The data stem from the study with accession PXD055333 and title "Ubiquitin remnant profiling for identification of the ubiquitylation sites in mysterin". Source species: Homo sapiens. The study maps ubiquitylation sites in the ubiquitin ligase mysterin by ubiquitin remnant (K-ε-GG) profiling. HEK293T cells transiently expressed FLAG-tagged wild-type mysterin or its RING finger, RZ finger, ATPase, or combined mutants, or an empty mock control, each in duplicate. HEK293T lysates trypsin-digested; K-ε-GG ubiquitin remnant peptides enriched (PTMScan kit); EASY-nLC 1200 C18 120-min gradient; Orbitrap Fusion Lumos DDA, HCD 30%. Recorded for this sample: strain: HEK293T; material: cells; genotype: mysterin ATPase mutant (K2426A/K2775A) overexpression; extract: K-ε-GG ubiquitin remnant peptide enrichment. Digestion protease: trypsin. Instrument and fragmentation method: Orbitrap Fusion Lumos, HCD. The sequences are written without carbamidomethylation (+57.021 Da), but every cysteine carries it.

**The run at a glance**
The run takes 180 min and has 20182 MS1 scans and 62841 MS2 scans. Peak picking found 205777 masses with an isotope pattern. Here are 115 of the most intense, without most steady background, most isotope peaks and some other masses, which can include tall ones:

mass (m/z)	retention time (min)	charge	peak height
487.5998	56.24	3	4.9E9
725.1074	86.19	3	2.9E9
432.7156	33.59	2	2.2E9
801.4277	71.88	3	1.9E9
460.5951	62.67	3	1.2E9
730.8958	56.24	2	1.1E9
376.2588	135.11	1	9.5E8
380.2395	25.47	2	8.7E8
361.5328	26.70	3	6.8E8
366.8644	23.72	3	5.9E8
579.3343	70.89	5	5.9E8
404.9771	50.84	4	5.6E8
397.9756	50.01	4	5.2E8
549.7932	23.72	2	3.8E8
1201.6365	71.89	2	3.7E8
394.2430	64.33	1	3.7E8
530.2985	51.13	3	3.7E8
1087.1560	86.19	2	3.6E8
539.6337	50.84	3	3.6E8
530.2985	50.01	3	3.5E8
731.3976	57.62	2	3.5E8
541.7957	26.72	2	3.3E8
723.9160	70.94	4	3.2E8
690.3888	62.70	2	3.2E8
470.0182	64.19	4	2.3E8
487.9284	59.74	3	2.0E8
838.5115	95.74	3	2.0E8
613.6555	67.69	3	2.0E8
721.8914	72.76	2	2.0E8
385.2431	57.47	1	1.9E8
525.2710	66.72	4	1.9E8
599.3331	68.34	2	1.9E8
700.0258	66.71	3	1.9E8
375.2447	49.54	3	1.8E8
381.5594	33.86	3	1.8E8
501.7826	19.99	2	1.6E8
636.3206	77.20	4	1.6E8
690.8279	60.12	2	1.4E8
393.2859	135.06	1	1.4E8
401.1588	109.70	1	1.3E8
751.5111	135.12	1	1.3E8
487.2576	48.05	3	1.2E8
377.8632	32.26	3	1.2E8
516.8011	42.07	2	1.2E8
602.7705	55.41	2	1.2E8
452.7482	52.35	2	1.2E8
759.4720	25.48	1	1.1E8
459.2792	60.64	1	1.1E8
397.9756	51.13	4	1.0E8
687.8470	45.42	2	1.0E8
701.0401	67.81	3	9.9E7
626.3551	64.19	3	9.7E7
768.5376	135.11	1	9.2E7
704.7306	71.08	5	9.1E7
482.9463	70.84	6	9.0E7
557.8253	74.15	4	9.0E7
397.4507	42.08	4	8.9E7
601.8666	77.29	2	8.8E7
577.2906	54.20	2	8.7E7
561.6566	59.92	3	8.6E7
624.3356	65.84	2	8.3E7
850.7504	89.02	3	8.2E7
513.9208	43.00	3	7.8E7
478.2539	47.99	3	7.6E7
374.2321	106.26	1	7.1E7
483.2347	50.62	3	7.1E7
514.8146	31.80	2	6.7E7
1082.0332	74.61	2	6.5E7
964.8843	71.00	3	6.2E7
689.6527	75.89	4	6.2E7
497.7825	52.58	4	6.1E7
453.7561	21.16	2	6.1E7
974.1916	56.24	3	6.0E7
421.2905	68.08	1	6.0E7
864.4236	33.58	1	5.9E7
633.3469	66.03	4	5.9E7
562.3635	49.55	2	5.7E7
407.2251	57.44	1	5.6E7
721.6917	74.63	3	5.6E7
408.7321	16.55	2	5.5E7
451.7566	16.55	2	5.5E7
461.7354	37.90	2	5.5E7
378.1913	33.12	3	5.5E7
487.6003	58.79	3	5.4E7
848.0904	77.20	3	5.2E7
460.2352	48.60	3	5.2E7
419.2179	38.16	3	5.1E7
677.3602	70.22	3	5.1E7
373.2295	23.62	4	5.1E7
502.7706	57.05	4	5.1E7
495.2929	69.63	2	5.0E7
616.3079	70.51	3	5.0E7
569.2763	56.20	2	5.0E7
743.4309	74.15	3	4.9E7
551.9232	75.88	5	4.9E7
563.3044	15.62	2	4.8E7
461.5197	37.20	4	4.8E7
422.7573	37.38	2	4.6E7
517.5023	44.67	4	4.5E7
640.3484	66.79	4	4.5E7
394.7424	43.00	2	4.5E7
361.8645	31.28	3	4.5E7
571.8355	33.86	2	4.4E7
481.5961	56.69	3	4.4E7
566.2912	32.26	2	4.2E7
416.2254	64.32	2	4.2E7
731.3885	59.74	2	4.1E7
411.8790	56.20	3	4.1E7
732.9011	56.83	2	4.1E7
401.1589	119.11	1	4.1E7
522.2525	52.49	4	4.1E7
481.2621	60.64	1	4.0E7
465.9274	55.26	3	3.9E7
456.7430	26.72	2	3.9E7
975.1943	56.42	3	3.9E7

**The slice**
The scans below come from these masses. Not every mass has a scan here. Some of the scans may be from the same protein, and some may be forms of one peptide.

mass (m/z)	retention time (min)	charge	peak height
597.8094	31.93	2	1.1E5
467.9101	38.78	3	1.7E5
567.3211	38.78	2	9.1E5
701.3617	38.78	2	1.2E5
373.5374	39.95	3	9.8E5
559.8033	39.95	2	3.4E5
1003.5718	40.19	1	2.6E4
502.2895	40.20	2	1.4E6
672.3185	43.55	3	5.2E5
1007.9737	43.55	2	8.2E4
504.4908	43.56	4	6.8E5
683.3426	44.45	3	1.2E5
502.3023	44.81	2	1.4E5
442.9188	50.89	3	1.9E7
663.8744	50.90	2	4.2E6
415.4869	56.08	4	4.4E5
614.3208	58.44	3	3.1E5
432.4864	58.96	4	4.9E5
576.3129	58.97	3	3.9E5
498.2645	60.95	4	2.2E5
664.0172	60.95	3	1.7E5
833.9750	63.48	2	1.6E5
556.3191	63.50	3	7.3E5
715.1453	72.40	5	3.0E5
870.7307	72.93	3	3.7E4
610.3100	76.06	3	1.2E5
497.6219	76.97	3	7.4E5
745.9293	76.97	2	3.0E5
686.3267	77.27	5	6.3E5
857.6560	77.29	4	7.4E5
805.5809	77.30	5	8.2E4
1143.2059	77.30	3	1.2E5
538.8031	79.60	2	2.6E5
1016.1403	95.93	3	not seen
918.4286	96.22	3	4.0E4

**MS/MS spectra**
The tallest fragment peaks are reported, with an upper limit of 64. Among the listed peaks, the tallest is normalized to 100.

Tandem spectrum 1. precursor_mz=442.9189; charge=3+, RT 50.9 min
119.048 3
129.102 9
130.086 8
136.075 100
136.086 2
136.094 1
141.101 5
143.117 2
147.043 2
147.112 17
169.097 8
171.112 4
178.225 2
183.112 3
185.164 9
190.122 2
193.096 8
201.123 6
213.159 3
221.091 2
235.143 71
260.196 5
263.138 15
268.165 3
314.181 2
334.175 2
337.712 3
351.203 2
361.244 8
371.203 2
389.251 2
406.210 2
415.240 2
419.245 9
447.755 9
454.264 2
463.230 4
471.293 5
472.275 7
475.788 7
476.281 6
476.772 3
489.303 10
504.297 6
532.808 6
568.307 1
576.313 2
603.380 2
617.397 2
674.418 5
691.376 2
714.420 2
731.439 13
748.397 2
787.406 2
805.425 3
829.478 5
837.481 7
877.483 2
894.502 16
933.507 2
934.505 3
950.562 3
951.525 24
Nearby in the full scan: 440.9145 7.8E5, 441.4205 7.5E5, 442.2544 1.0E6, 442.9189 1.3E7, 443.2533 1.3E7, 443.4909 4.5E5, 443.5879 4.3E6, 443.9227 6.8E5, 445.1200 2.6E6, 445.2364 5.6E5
Top hit: YVLGYK[GG]QTLK
ID confidence: 99%
From: Large ribosomal subunit protein eL30 (RPL30, P62888)
Ions assigned: {"y1": 147.112, "y2": 260.196, "y3": 361.244, "y4": 489.303, "y5": 731.439, "y6": 894.502, "y6²⁺": 447.755, "y7": 951.525, "y8²⁺": 532.808, "b2": 263.138, "y1-H2O": 129.102, "y1-NH3": 130.086, "y4-H2O": 471.293, "y4-NH3": 472.275, "y5-NH3": 714.420, "y6-NH3": 877.483, "y7-H2O": 933.507, "y7-NH3": 934.505, "a2": 235.143, "int(LG-CO)": 143.117, "int(LG)": 171.112, "int(VL-CO)": 185.164, "int(GY-CO)": 193.096, "int(VL)": 213.159, "int(GY)": 221.091, "int(LGY)": 334.175, "int(K[GG]Q)": 371.203, "int(YK[GG])": 406.210, "int(GYK[GG])": 463.230, "int(LGYK[GG])": 576.313, "immonium Y": 136.075}

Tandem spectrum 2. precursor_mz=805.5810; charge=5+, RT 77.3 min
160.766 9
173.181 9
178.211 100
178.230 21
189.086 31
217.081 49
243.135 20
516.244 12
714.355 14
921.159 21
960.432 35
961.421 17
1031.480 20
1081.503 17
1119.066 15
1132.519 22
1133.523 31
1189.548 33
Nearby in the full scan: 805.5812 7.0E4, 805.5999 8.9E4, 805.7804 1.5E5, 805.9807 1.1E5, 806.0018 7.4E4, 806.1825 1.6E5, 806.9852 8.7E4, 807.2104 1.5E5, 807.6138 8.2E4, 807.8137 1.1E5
Top hit: SEIEYYAMLAK[GG]TGVHHYSGNNIELGTACGK[GG]YYR
ID confidence: 25%
From: Large ribosomal subunit protein eL30 (RPL30, P62888), if the peptide is right
Ions assigned: {"y6": 960.432, "y7": 1031.480, "y7²⁺": 516.244, "y8": 1132.519, "y9": 1189.548, "b2": 217.081, "a2": 189.086, "int(EI)": 243.135}

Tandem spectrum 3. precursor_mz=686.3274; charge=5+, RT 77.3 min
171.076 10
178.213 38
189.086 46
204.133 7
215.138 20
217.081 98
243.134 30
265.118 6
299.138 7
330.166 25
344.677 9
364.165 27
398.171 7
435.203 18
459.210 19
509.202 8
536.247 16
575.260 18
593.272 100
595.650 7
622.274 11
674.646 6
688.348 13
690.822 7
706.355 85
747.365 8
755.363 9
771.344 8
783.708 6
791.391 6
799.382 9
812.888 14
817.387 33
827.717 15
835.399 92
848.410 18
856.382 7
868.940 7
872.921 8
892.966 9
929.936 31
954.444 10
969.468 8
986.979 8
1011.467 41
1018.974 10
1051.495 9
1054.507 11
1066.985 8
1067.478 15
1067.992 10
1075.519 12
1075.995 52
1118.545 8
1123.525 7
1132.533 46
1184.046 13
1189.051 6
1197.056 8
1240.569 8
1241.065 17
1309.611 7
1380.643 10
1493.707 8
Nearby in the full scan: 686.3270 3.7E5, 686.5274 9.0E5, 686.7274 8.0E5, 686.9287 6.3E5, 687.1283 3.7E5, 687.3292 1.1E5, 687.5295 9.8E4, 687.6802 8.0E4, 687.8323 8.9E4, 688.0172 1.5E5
Top hit: SEIEYYAMLAK[GG]TGVHHYSGNNIELGTACGK
ID confidence: 90%
From: Large ribosomal subunit protein eL30 (RPL30, P62888)
Ions assigned: {"y2": 204.133, "y3": 364.165, "y4": 435.203, "y5": 536.247, "y6": 593.272, "y7": 706.355, "y8": 835.399, "b2": 217.081, "b3": 330.166, "b4": 459.210, "b5": 622.274, "b7": 856.382, "b17²⁺": 1054.507, "b21²⁺": 1240.569, "y6-H2O": 575.260, "y7-H2O": 688.348, "y7-H2O²⁺": 344.677, "y8-H2O": 817.387, "a2": 189.086, "int(EI-CO)": 215.138, "int(EI)": 243.134, "int(YYA)": 398.171, "b21²⁺ iso1": 1241.065}

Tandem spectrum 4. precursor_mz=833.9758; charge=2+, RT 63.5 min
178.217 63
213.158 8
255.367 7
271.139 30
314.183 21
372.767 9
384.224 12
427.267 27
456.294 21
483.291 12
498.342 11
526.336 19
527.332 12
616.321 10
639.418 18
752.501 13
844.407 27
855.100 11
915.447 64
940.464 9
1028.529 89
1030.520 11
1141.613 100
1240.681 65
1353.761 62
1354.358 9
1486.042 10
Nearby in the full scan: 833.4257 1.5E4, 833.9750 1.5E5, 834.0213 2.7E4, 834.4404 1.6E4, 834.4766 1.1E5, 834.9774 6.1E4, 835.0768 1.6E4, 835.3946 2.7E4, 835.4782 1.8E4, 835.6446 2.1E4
Top hit: AK[GG]LVILANNCPALR
ID confidence: 99%
From: Large ribosomal subunit protein eL30 (RPL30, P62888)
Ions assigned: {"y4": 456.294, "y5": 616.321, "y7": 844.407, "y8": 915.447, "y9": 1028.529, "y10": 1141.613, "y11": 1240.681, "y12": 1353.761, "b2": 314.183, "b3": 427.267, "b4": 526.336, "b5": 639.418, "b6": 752.501, "a4": 498.342, "int(LV)": 213.158}

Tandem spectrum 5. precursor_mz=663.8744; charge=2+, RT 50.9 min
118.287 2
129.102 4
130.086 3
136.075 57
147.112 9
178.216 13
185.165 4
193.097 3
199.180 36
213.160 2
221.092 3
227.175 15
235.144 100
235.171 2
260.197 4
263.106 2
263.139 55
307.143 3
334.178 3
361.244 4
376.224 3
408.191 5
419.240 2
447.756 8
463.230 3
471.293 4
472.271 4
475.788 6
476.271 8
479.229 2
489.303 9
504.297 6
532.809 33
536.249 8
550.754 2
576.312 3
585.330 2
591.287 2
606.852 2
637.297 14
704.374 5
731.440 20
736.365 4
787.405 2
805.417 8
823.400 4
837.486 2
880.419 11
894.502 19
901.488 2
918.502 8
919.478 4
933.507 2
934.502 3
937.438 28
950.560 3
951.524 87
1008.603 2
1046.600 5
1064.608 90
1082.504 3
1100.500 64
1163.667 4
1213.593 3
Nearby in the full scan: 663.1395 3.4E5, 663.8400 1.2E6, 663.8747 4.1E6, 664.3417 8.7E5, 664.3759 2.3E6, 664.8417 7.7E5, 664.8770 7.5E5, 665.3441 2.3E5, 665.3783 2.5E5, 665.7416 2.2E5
Same neutral mass as scan 1, in a different charge state and at about the same time. The peaks in common include that scan's y2, y3, y4, y5, y6, y6²⁺, y7 and y8²⁺.
Top hit: YVLGYK[GG]QTLK
ID confidence: 99%
From: Large ribosomal subunit protein eL30 (RPL30, P62888)
Ions assigned: {"y1": 147.112, "y2": 260.197, "y3": 361.244, "y4": 489.303, "y5": 731.440, "y6": 894.502, "y6²⁺": 447.756, "y7": 951.524, "y7²⁺": 476.271, "y8": 1064.608, "y8²⁺": 532.809, "y9": 1163.667, "b2": 263.139, "b3": 376.224, "y1-H2O": 129.102, "y1-NH3": 130.086, "y4-H2O": 471.293, "y4-NH3": 472.271, "y7-H2O": 933.507, "y7-NH3": 934.502, "y8-H2O": 1046.600, "a2": 235.144, "int(VL-CO)": 185.165, "int(GY-CO)": 193.097, "int(VL)": 213.160, "int(GY)": 221.092, "int(LGY)": 334.178, "int(GYK[GG])": 463.230, "int(LGYK[GG])": 576.312, "int(GYK[GG]Q)": 591.287, "immonium Y": 136.075}
Another precursor seems to contribute: IIYGGSVTGATCK (2+), giving b2 227.175, y2 307.143, y3 408.191, y4 479.229, y5 536.249, y6 637.297, y7 736.365, y8 823.400, y9 880.419, y10 937.438, y11 1100.500, y12 1213.593

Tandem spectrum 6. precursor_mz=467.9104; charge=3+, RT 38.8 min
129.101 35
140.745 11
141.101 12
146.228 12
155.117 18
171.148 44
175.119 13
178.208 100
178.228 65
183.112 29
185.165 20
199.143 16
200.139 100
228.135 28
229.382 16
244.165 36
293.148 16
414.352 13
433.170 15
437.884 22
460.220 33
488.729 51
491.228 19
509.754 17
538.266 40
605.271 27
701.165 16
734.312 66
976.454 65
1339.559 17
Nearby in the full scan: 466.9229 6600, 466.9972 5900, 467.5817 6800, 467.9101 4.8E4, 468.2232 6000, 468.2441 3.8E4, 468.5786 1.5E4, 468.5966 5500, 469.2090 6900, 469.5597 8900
Top hit: NLVVK[GG]ENCSPK
ID confidence: 99%
From: Sodium/myo-inositol cotransporter (SLC5A3, P53794)
Ions assigned: {"y2": 244.165, "y4": 491.228, "y5": 605.271, "y6": 734.312, "y7": 976.454, "y7²⁺": 488.729, "y8²⁺": 538.266, "b2": 228.135, "y1-H2O": 129.101, "a2": 200.139, "int(VV-CO)": 171.148, "int(VV)": 199.143}

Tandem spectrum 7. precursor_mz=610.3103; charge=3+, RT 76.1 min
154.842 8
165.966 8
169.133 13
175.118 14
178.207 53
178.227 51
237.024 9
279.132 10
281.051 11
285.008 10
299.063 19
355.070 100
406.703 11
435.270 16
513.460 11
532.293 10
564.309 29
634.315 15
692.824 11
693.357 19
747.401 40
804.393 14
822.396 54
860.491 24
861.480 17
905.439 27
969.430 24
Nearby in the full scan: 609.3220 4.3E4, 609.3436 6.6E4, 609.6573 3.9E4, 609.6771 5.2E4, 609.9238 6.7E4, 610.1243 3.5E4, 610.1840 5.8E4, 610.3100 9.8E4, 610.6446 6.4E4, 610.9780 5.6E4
Top hit: IK[GG]DYLLM[Oxidation]EEEFIR
ID confidence: 99%
From: 26S proteasome regulatory subunit 4 (PSMC1, P62191)
Ions assigned: {"y1": 175.118, "y3": 435.270, "y4": 564.309, "y5": 693.357, "y6": 822.396, "y7": 969.430, "b4": 634.315, "b5": 747.401, "b6": 860.491, "y6-H2O": 804.393, "y7-CH4SO": 905.439}

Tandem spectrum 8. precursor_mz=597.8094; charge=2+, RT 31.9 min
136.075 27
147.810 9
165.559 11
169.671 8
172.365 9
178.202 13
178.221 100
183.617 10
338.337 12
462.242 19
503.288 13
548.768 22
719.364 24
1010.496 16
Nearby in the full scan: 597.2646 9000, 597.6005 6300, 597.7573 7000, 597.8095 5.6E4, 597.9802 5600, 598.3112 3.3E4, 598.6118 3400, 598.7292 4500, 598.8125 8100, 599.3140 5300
Top hit: LAYQTDNK[GG]K
ID confidence: 75%
Also possible: LAYQTDNKK[GG] 10%
From: Tetratricopeptide repeat protein 19, mitochondrial (TTC19, Q6DKK2)
Ions assigned under the best match: {"y3": 503.288, "y5": 719.364, "y7": 1010.496, "immonium Y": 136.075}

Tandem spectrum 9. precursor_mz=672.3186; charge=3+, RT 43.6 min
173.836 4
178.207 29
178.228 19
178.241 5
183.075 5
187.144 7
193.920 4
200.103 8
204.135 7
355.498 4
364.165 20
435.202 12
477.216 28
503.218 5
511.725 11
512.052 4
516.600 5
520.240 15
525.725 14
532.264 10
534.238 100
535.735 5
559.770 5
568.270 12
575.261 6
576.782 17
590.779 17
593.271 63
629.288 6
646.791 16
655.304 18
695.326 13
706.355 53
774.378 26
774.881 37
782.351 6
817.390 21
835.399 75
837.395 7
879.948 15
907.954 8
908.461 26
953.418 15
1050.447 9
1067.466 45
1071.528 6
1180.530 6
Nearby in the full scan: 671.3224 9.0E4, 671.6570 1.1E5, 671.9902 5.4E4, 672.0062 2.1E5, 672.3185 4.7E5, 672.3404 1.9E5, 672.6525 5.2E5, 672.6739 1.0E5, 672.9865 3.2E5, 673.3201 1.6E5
Relative to scan 3, this peptide measures about 1412.67 Da lighter. Recurring here: scan 3's y2, y3, y4, y6, y7 and y8. Shifted by that mass, divided by the ion's charge: that scan's b21²⁺ to 534.238 (b10²⁺ here).
Top hit: TGVHHYSGNNIELGTACGK
ID confidence: 99%
From: Large ribosomal subunit protein eL30 (RPL30, P62888)
Ions assigned: {"y2": 204.135, "y3": 364.165, "y4": 435.202, "y6": 593.271, "y7": 706.355, "y8": 835.399, "b5": 532.264, "b6": 695.326, "b7": 782.351, "b9": 953.418, "b9²⁺": 477.216, "b10": 1067.466, "b10²⁺": 534.238, "b11²⁺": 590.779, "b12²⁺": 655.304, "y6-H2O": 575.261, "y8-H2O": 817.390, "b10-NH3": 1050.447, "b10-NH3²⁺": 525.725, "b12-NH3²⁺": 646.791}

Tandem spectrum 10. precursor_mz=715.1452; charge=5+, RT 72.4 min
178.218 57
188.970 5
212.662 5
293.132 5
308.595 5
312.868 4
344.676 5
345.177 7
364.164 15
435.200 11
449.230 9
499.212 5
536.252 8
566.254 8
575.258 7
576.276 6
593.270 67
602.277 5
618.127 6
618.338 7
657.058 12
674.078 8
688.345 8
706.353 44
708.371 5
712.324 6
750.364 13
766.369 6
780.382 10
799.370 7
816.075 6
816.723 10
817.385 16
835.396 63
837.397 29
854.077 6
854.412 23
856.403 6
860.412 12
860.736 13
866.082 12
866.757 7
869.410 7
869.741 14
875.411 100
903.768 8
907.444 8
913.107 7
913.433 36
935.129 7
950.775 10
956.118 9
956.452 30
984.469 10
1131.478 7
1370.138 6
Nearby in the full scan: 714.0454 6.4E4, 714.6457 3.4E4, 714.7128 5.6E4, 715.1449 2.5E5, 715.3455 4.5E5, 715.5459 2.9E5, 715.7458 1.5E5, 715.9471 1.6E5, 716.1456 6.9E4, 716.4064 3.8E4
Against scan 3, the neutral mass is about 144.09 Da heavier. Shared peaks include scan 3's y3, y4, y5, y6, y7 and y8.
Top hit: KSEIEYYAM[Oxidation]LAK[GG]TGVHHYSGNNIELGTACGK
ID confidence: 99%
From: Large ribosomal subunit protein eL30 (RPL30, P62888)
Ions assigned: {"y3": 364.164, "y4": 435.200, "y5": 536.252, "y6": 593.270, "y7": 706.353, "y8": 835.396, "b3": 345.177, "b6": 750.364, "b7": 913.433, "b8": 984.469, "b9²⁺": 566.254, "b19³⁺": 780.382, "b20³⁺": 799.370, "b21³⁺": 837.397, "b22³⁺": 875.411, "b23³⁺": 913.107, "b24³⁺": 956.118, "y6-H2O": 575.258, "y7-H2O": 688.345, "y7-H2O²⁺": 344.676, "y8-H2O": 817.385, "b24³⁺ iso1": 956.452}

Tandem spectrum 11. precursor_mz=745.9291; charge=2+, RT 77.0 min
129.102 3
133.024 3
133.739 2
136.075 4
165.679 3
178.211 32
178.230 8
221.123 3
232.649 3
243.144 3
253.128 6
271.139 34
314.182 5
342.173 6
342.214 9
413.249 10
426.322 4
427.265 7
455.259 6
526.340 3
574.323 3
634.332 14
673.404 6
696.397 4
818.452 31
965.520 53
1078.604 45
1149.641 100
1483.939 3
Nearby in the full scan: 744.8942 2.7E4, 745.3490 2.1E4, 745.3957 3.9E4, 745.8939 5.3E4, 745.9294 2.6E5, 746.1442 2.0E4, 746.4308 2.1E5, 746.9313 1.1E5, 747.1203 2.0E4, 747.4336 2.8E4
Top hit: VK[GG]ALFAISCLVR
ID confidence: 99%
From: Hsp70-binding protein 1 (HSPBP1, Q9NZL4)
Ions assigned: {"y5": 634.332, "y7": 818.452, "y8": 965.520, "y9": 1078.604, "y10": 1149.641, "y11²⁺": 696.397, "b2": 342.214, "b3": 413.249, "b5": 673.404, "int(K[GG]A)": 314.182, "int(K[GG]AL)": 427.265}

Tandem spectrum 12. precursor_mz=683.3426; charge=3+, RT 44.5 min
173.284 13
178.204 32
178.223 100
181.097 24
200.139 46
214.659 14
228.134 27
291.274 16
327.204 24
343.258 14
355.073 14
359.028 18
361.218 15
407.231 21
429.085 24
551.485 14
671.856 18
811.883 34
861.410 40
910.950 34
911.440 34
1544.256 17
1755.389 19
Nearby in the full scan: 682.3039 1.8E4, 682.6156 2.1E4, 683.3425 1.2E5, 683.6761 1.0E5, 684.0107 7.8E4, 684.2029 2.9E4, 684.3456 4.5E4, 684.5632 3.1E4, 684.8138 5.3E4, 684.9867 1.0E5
Against scan 6, the neutral mass is about 646.30 Da heavier. Recurring here: that scan's b2. Moved by the same mass, divided by the ion's charge: that scan's y7²⁺ to 811.883 (y12²⁺ here), y8²⁺ to 861.410 (y13²⁺ here).
Top hit: NLVVK[GG]ENCSPKEEPYK
ID confidence: 70%
Also possible: NLVVKENCSPK[GG]EEPYK 20%
From: Sodium/myo-inositol cotransporter (SLC5A3, P53794)
Ions assigned under the best match: {"y3": 407.231, "y12²⁺": 811.883, "y13²⁺": 861.410, "y14²⁺": 910.950, "b2": 228.134, "b3": 327.204, "a2": 200.139}

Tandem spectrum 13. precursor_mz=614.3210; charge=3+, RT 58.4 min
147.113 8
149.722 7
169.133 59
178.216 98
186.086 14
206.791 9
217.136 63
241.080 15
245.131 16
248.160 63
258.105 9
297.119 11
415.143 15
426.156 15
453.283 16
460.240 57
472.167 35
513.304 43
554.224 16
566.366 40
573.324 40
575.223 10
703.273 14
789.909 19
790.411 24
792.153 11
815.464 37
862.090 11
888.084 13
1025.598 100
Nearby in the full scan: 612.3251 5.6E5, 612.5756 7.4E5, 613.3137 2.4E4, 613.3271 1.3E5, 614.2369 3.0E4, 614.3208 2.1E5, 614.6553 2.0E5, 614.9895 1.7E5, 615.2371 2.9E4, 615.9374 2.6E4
Top hit: IMQEEGQPLK[GG]LPDTK
ID confidence: 99%
From: PAT complex subunit CCDC47 (CCDC47, Q96A33)
Ions assigned: {"y1": 147.113, "y2": 248.160, "y4": 460.240, "y5": 573.324, "y6": 815.464, "y8": 1025.598, "y8²⁺": 513.304, "b2": 245.131, "y13-H2O²⁺": 789.909, "a2": 217.136, "int(GQ)": 186.086, "int(PLK[GG])": 453.283, "int(PLK[GG]L)": 566.366, "y13-H2O²⁺ iso1": 790.411}

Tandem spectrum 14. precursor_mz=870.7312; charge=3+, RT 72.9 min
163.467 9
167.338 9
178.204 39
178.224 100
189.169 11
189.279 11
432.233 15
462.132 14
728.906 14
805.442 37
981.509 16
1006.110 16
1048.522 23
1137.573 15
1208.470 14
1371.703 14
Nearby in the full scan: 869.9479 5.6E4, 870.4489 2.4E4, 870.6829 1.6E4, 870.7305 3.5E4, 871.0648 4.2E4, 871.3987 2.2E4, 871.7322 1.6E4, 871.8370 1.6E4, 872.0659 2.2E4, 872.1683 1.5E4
Top hit: VDGTCCYVTTYK[GG]DQPYLWAR
ID confidence: 60%
From: RNA ligase 1 (RLIG1, Q8N999), if the peptide is right
Ions assigned: {"y3": 432.233, "y6": 805.442, "y8": 1048.522}

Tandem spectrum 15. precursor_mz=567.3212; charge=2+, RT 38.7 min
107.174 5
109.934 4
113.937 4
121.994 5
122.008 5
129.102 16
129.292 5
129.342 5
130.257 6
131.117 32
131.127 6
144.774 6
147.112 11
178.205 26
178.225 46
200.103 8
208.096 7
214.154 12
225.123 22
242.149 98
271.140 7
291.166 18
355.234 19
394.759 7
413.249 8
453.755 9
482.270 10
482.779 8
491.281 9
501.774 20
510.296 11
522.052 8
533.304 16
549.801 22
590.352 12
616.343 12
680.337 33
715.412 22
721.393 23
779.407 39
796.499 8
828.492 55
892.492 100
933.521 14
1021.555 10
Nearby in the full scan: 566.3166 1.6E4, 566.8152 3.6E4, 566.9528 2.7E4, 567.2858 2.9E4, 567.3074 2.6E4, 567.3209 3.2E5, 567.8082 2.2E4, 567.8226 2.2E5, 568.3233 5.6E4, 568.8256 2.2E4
Top hit: LQLVM[Oxidation]K[GG]SGK
ID confidence: 99%
From: Large ribosomal subunit protein eL30 (RPL30, P62888)
Ions assigned: {"y1": 147.112, "y3": 291.166, "y4": 533.304, "y5": 680.337, "y6": 779.407, "y7": 892.492, "b2": 242.149, "b3": 355.234, "y1-H2O": 129.102, "y5-CH4SO": 616.343, "y6-CH4SO": 715.412, "y7-CH4SO": 828.492, "y8-H2O²⁺": 501.774, "b2-NH3": 225.123, "a2": 214.154}

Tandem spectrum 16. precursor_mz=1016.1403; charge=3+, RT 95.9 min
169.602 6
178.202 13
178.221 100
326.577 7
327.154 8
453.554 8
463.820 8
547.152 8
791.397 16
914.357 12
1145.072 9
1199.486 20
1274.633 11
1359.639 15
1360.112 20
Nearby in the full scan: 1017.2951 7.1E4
Top hit: SGAK[GG]YGLPDSLAILSEMGEVTDGMM[Oxidation]DTK
ID confidence: 30%
Also possible: SGAK[GG]YGLPDSLAILSEMGEVTDGM[Oxidation]MDTK 30%
From: PAT complex subunit CCDC47 (CCDC47, Q96A33), if the peptide is right
Ions assigned under the best match: {"y8": 914.357, "y11": 1199.486, "b7": 791.397, "b12": 1274.633}

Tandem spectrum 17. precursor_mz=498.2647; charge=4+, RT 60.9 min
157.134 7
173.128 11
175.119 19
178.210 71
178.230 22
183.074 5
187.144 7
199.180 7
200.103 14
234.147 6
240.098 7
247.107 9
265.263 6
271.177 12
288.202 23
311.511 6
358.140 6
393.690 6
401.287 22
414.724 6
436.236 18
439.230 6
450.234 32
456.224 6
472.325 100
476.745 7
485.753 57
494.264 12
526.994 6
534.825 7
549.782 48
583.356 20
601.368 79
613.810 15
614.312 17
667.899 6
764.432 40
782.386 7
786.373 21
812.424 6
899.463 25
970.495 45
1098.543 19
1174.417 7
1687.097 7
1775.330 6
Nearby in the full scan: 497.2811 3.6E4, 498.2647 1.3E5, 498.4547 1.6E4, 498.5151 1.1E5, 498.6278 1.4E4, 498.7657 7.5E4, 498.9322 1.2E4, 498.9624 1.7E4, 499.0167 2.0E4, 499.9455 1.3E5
Top hit: K[GG]EREELAQQYEAILR
ID confidence: 99%
From: Synaptic vesicle glycoprotein 2A (SV2A, Q7L0J3)
Ions assigned: {"y1": 175.119, "y2": 288.202, "y3": 401.287, "y4": 472.325, "y5": 601.368, "y6": 764.432, "b5": 786.373, "b5²⁺": 393.690, "b6": 899.463, "b6²⁺": 450.234, "b7": 970.495, "b7²⁺": 485.753, "b8": 1098.543, "b8²⁺": 549.782, "b9²⁺": 613.810, "y2-NH3": 271.177, "y5-H2O": 583.356, "b7-H2O²⁺": 476.745, "int(AQ)": 200.103, "b9²⁺ iso1": 614.312}

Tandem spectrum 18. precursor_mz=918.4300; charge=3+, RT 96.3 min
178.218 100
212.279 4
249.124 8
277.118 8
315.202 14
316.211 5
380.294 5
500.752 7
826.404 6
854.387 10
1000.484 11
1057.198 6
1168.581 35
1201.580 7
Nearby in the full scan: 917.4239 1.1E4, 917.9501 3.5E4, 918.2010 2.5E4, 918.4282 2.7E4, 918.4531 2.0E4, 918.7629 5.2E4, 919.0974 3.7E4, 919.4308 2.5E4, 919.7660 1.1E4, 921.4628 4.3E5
Top hit: EFFWNVEEDFK[GG]PAPECWIPAK
ID confidence: 60%
From: RNA ligase 1 (RLIG1, Q8N999), if the peptide is right
Ions assigned: {"y3": 315.202, "y8": 1000.484, "y8²⁺": 500.752, "y10": 1168.581, "b2": 277.118, "a2": 249.124}

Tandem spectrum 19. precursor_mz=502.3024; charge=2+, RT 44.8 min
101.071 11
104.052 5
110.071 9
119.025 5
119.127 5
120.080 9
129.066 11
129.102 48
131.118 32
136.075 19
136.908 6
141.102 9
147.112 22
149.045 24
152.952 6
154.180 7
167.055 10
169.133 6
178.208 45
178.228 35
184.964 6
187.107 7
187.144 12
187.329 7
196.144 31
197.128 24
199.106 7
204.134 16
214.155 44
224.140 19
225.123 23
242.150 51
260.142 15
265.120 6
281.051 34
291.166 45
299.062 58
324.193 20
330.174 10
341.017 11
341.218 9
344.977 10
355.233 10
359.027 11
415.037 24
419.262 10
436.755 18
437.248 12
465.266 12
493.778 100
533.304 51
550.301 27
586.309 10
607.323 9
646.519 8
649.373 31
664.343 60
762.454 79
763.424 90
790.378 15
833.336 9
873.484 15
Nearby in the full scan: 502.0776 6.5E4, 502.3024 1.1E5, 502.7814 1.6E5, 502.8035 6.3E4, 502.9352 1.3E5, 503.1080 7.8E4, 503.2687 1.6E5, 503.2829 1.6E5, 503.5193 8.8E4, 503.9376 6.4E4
Compared with scan 15, this peptide measures about 130.04 Da lighter. The peaks in common include scan 15's b2, b3, y1 and y3. Moved by the same mass: that scan's y5 to 550.301, y6 to 649.373, y7 to 762.454.
Top hit: LQLVMKSGK
ID confidence: 99%
From: Large ribosomal subunit protein eL30 (RPL30, P62888)
Ions assigned: {"y1": 147.112, "y2": 204.134, "y3": 291.166, "y4": 419.262, "y5": 550.301, "y6": 649.373, "y7": 762.454, "b2": 242.150, "b3": 355.233, "y1-H2O": 129.102, "y2-NH3": 187.107, "y8-NH3": 873.484, "y8-H2O²⁺": 436.755, "y8-NH3²⁺": 437.248, "b2-H2O": 224.140, "b2-NH3": 225.123, "a2": 214.155, "int(QLV)": 341.218, "immonium Q": 101.071, "immonium M": 104.052}

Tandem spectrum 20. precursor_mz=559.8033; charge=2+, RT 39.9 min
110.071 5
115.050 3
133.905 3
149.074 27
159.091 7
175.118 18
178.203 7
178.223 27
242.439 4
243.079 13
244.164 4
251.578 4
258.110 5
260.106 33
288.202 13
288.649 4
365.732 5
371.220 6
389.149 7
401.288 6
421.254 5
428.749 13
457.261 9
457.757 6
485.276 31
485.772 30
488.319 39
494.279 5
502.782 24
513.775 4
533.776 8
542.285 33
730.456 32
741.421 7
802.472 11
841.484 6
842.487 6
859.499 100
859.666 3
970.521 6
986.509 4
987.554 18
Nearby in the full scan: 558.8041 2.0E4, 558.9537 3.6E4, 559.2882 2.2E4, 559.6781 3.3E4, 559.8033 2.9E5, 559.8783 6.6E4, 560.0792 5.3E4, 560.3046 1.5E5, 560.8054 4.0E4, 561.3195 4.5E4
Top hit: MQEK[GG]SILR
ID confidence: 99%
From: Sodium/myo-inositol cotransporter (SLC5A3, P53794)
Ions assigned: {"y1": 175.118, "y2": 288.202, "y3": 401.288, "y4": 488.319, "y5": 730.456, "y5²⁺": 365.732, "y6": 859.499, "y7": 987.554, "y7²⁺": 494.279, "b2": 260.106, "b3": 389.149, "y6-H2O": 841.484, "y7-NH3": 970.521, "y7-H2O²⁺": 485.276, "y7-NH3²⁺": 485.772, "b2-NH3": 243.079, "int(QE)": 258.110, "y6-H2O iso1": 842.487}

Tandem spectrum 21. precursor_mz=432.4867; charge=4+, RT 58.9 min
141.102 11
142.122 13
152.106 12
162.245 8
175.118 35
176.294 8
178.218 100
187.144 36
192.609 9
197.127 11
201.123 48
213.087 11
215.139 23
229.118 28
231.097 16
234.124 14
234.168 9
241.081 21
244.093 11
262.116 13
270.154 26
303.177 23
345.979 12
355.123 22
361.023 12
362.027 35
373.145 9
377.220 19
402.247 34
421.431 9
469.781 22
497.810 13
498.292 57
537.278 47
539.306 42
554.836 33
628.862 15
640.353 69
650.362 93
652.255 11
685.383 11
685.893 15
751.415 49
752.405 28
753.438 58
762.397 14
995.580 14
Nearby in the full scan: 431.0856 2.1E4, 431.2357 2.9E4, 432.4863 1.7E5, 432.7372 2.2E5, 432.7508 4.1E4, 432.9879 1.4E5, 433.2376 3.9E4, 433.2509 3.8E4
Top hit: VEENFLK[GG]LTHVQR
ID confidence: 99%
From: PAT complex subunit CCDC47 (CCDC47, Q96A33)
Ions assigned: {"y1": 175.118, "y2": 303.177, "y3": 402.247, "y4": 539.306, "y4²⁺": 270.154, "y5": 640.353, "y6": 753.438, "y6²⁺": 377.220, "y7": 995.580, "y7²⁺": 498.292, "y8²⁺": 554.836, "y10²⁺": 685.383, "b2": 229.118, "a2": 201.123, "int(LT-CO)": 187.144, "int(LT-H2O)": 197.127, "int(LT)": 215.139, "int(NF-CO)": 234.124, "int(EN)": 244.093, "int(NF)": 262.116}

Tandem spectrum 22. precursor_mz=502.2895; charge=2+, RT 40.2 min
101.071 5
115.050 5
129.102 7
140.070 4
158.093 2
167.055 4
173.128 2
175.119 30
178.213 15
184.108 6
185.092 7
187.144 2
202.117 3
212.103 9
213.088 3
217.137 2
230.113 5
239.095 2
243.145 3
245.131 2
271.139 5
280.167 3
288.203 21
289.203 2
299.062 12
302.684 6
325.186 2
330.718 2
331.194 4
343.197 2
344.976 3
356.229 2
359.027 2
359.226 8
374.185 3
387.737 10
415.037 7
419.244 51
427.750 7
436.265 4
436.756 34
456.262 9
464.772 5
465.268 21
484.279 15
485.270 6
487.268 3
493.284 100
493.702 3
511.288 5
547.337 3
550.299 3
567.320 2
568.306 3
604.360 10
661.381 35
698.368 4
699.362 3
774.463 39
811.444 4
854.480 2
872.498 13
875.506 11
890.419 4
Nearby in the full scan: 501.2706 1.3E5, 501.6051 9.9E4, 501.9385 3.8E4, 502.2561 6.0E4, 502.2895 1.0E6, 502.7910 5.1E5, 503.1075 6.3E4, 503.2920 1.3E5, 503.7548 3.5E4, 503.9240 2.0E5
Top hit: QTLK[GG]MIR
ID confidence: 99%
From: Large ribosomal subunit protein eL30 (RPL30, P62888)
Ions assigned: {"y1": 175.119, "y2": 288.203, "y3": 419.244, "y4": 661.381, "y4²⁺": 331.194, "y5": 774.463, "y5²⁺": 387.737, "y6": 875.506, "b2": 230.113, "b3": 343.197, "y1-NH3": 158.093, "b2-H2O": 212.103, "b2-NH3": 213.088, "b3-H2O": 325.186, "b4-H2O": 567.320, "b4-NH3": 568.306, "b5-H2O": 698.368, "b6-H2O": 811.444, "a1": 101.071, "a2": 202.117, "prec-H2O²⁺": 493.284, "int(MI-CO)": 217.137, "int(MI)": 245.131, "int(LK[GG])": 356.229, "int(K[GG]M)": 374.185, "int(LK[GG]M)": 487.268}

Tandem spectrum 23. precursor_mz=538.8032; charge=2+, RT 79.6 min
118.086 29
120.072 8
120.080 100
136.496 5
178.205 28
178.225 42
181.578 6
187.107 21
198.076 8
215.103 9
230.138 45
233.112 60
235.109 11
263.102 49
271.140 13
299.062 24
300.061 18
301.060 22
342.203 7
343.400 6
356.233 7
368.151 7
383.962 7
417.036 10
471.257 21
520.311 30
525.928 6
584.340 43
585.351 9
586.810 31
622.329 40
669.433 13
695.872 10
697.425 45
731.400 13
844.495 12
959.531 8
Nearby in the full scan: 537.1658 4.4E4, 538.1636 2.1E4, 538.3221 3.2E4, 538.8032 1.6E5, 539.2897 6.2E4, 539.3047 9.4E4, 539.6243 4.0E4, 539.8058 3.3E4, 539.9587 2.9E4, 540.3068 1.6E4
Top hit: LK[GG]DIIFDV
ID confidence: 99%
From: RNA ligase 1 (RLIG1, Q8N999)
Ions assigned: {"y1": 118.086, "y2": 233.112, "b2": 356.233, "b3": 471.257, "b4": 584.340, "b5": 697.425, "b6": 844.495, "b7": 959.531, "y2-H2O": 215.103, "a5": 669.433, "int(FD-CO)": 235.109, "int(FD)": 263.102, "int(DII)": 342.203, "immonium F": 120.080}

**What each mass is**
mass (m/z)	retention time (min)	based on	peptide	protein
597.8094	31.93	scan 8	LAYQTDNK[GG]K (site uncertain)	TTC19
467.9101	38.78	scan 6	NLVVK[GG]ENCSPK	SLC5A3
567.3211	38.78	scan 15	LQLVM[Oxidation]K[GG]SGK	RPL30
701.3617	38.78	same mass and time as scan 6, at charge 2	NLVVK[GG]ENCSPK	SLC5A3
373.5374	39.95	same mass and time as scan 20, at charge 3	MQEK[GG]SILR	SLC5A3
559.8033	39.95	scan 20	MQEK[GG]SILR	SLC5A3
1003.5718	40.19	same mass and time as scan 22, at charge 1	QTLK[GG]MIR	RPL30
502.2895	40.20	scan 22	QTLK[GG]MIR	RPL30
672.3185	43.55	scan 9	TGVHHYSGNNIELGTACGK	RPL30
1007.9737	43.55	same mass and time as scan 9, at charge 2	TGVHHYSGNNIELGTACGK	RPL30
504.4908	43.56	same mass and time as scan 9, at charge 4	TGVHHYSGNNIELGTACGK	RPL30
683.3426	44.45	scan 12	NLVVK[GG]ENCSPKEEPYK (site uncertain)	SLC5A3
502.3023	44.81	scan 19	LQLVMKSGK	RPL30
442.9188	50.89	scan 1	YVLGYK[GG]QTLK	RPL30
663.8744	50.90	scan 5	YVLGYK[GG]QTLK	RPL30
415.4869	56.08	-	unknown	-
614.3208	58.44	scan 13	IMQEEGQPLK[GG]LPDTK	CCDC47
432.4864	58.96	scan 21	VEENFLK[GG]LTHVQR	CCDC47
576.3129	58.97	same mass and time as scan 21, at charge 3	VEENFLK[GG]LTHVQR	CCDC47
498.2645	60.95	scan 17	K[GG]EREELAQQYEAILR	SV2A
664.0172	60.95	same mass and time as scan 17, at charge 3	K[GG]EREELAQQYEAILR	SV2A
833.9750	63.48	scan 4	AK[GG]LVILANNCPALR	RPL30
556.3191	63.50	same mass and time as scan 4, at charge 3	AK[GG]LVILANNCPALR	RPL30
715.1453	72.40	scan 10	KSEIEYYAM[Oxidation]LAK[GG]TGVHHYSGNNIELGTACGK	RPL30
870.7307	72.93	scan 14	VDGTCCYVTTYK[GG]DQPYLWAR (uncertain)	RLIG1, if the peptide is right
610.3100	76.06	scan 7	IK[GG]DYLLM[Oxidation]EEEFIR	PSMC1
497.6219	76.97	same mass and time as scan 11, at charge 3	VK[GG]ALFAISCLVR	HSPBP1
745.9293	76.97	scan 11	VK[GG]ALFAISCLVR	HSPBP1
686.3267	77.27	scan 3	SEIEYYAMLAK[GG]TGVHHYSGNNIELGTACGK	RPL30
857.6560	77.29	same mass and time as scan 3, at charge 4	SEIEYYAMLAK[GG]TGVHHYSGNNIELGTACGK	RPL30
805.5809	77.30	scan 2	SEIEYYAMLAK[GG]TGVHHYSGNNIELGTACGK[GG]YYR (only a guess)	RPL30, if the peptide is right
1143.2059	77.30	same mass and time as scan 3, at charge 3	SEIEYYAMLAK[GG]TGVHHYSGNNIELGTACGK	RPL30
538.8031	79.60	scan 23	LK[GG]DIIFDV	RLIG1
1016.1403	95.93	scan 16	SGAK[GG]YGLPDSLAILSEMGEVTDGMM[Oxidation]DTK (only a guess)	CCDC47, if the peptide is right
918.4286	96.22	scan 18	EFFWNVEEDFK[GG]PAPECWIPAK (uncertain)	RLIG1, if the peptide is right

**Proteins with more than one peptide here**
- Scans 1, 3, 4, 5, 9, 10, 15, 19 and 22: 7 peptides of Large ribosomal subunit protein eL30 (RPL30, P62888). These scans cover residues 18-39 and 43-87 of its 115 residues. Scan 2 may belong here too.
- Scans 6, 12 and 20: 3 peptides of Sodium/myo-inositol cotransporter (SLC5A3, P53794). These scans cover residues 551-574 of its 718 residues.
- Scans 13 and 21: 2 peptides of PAT complex subunit CCDC47 (CCDC47, Q96A33). These scans cover residues 342-356 and 413-425 of its 483 residues. Scan 16 may belong here too.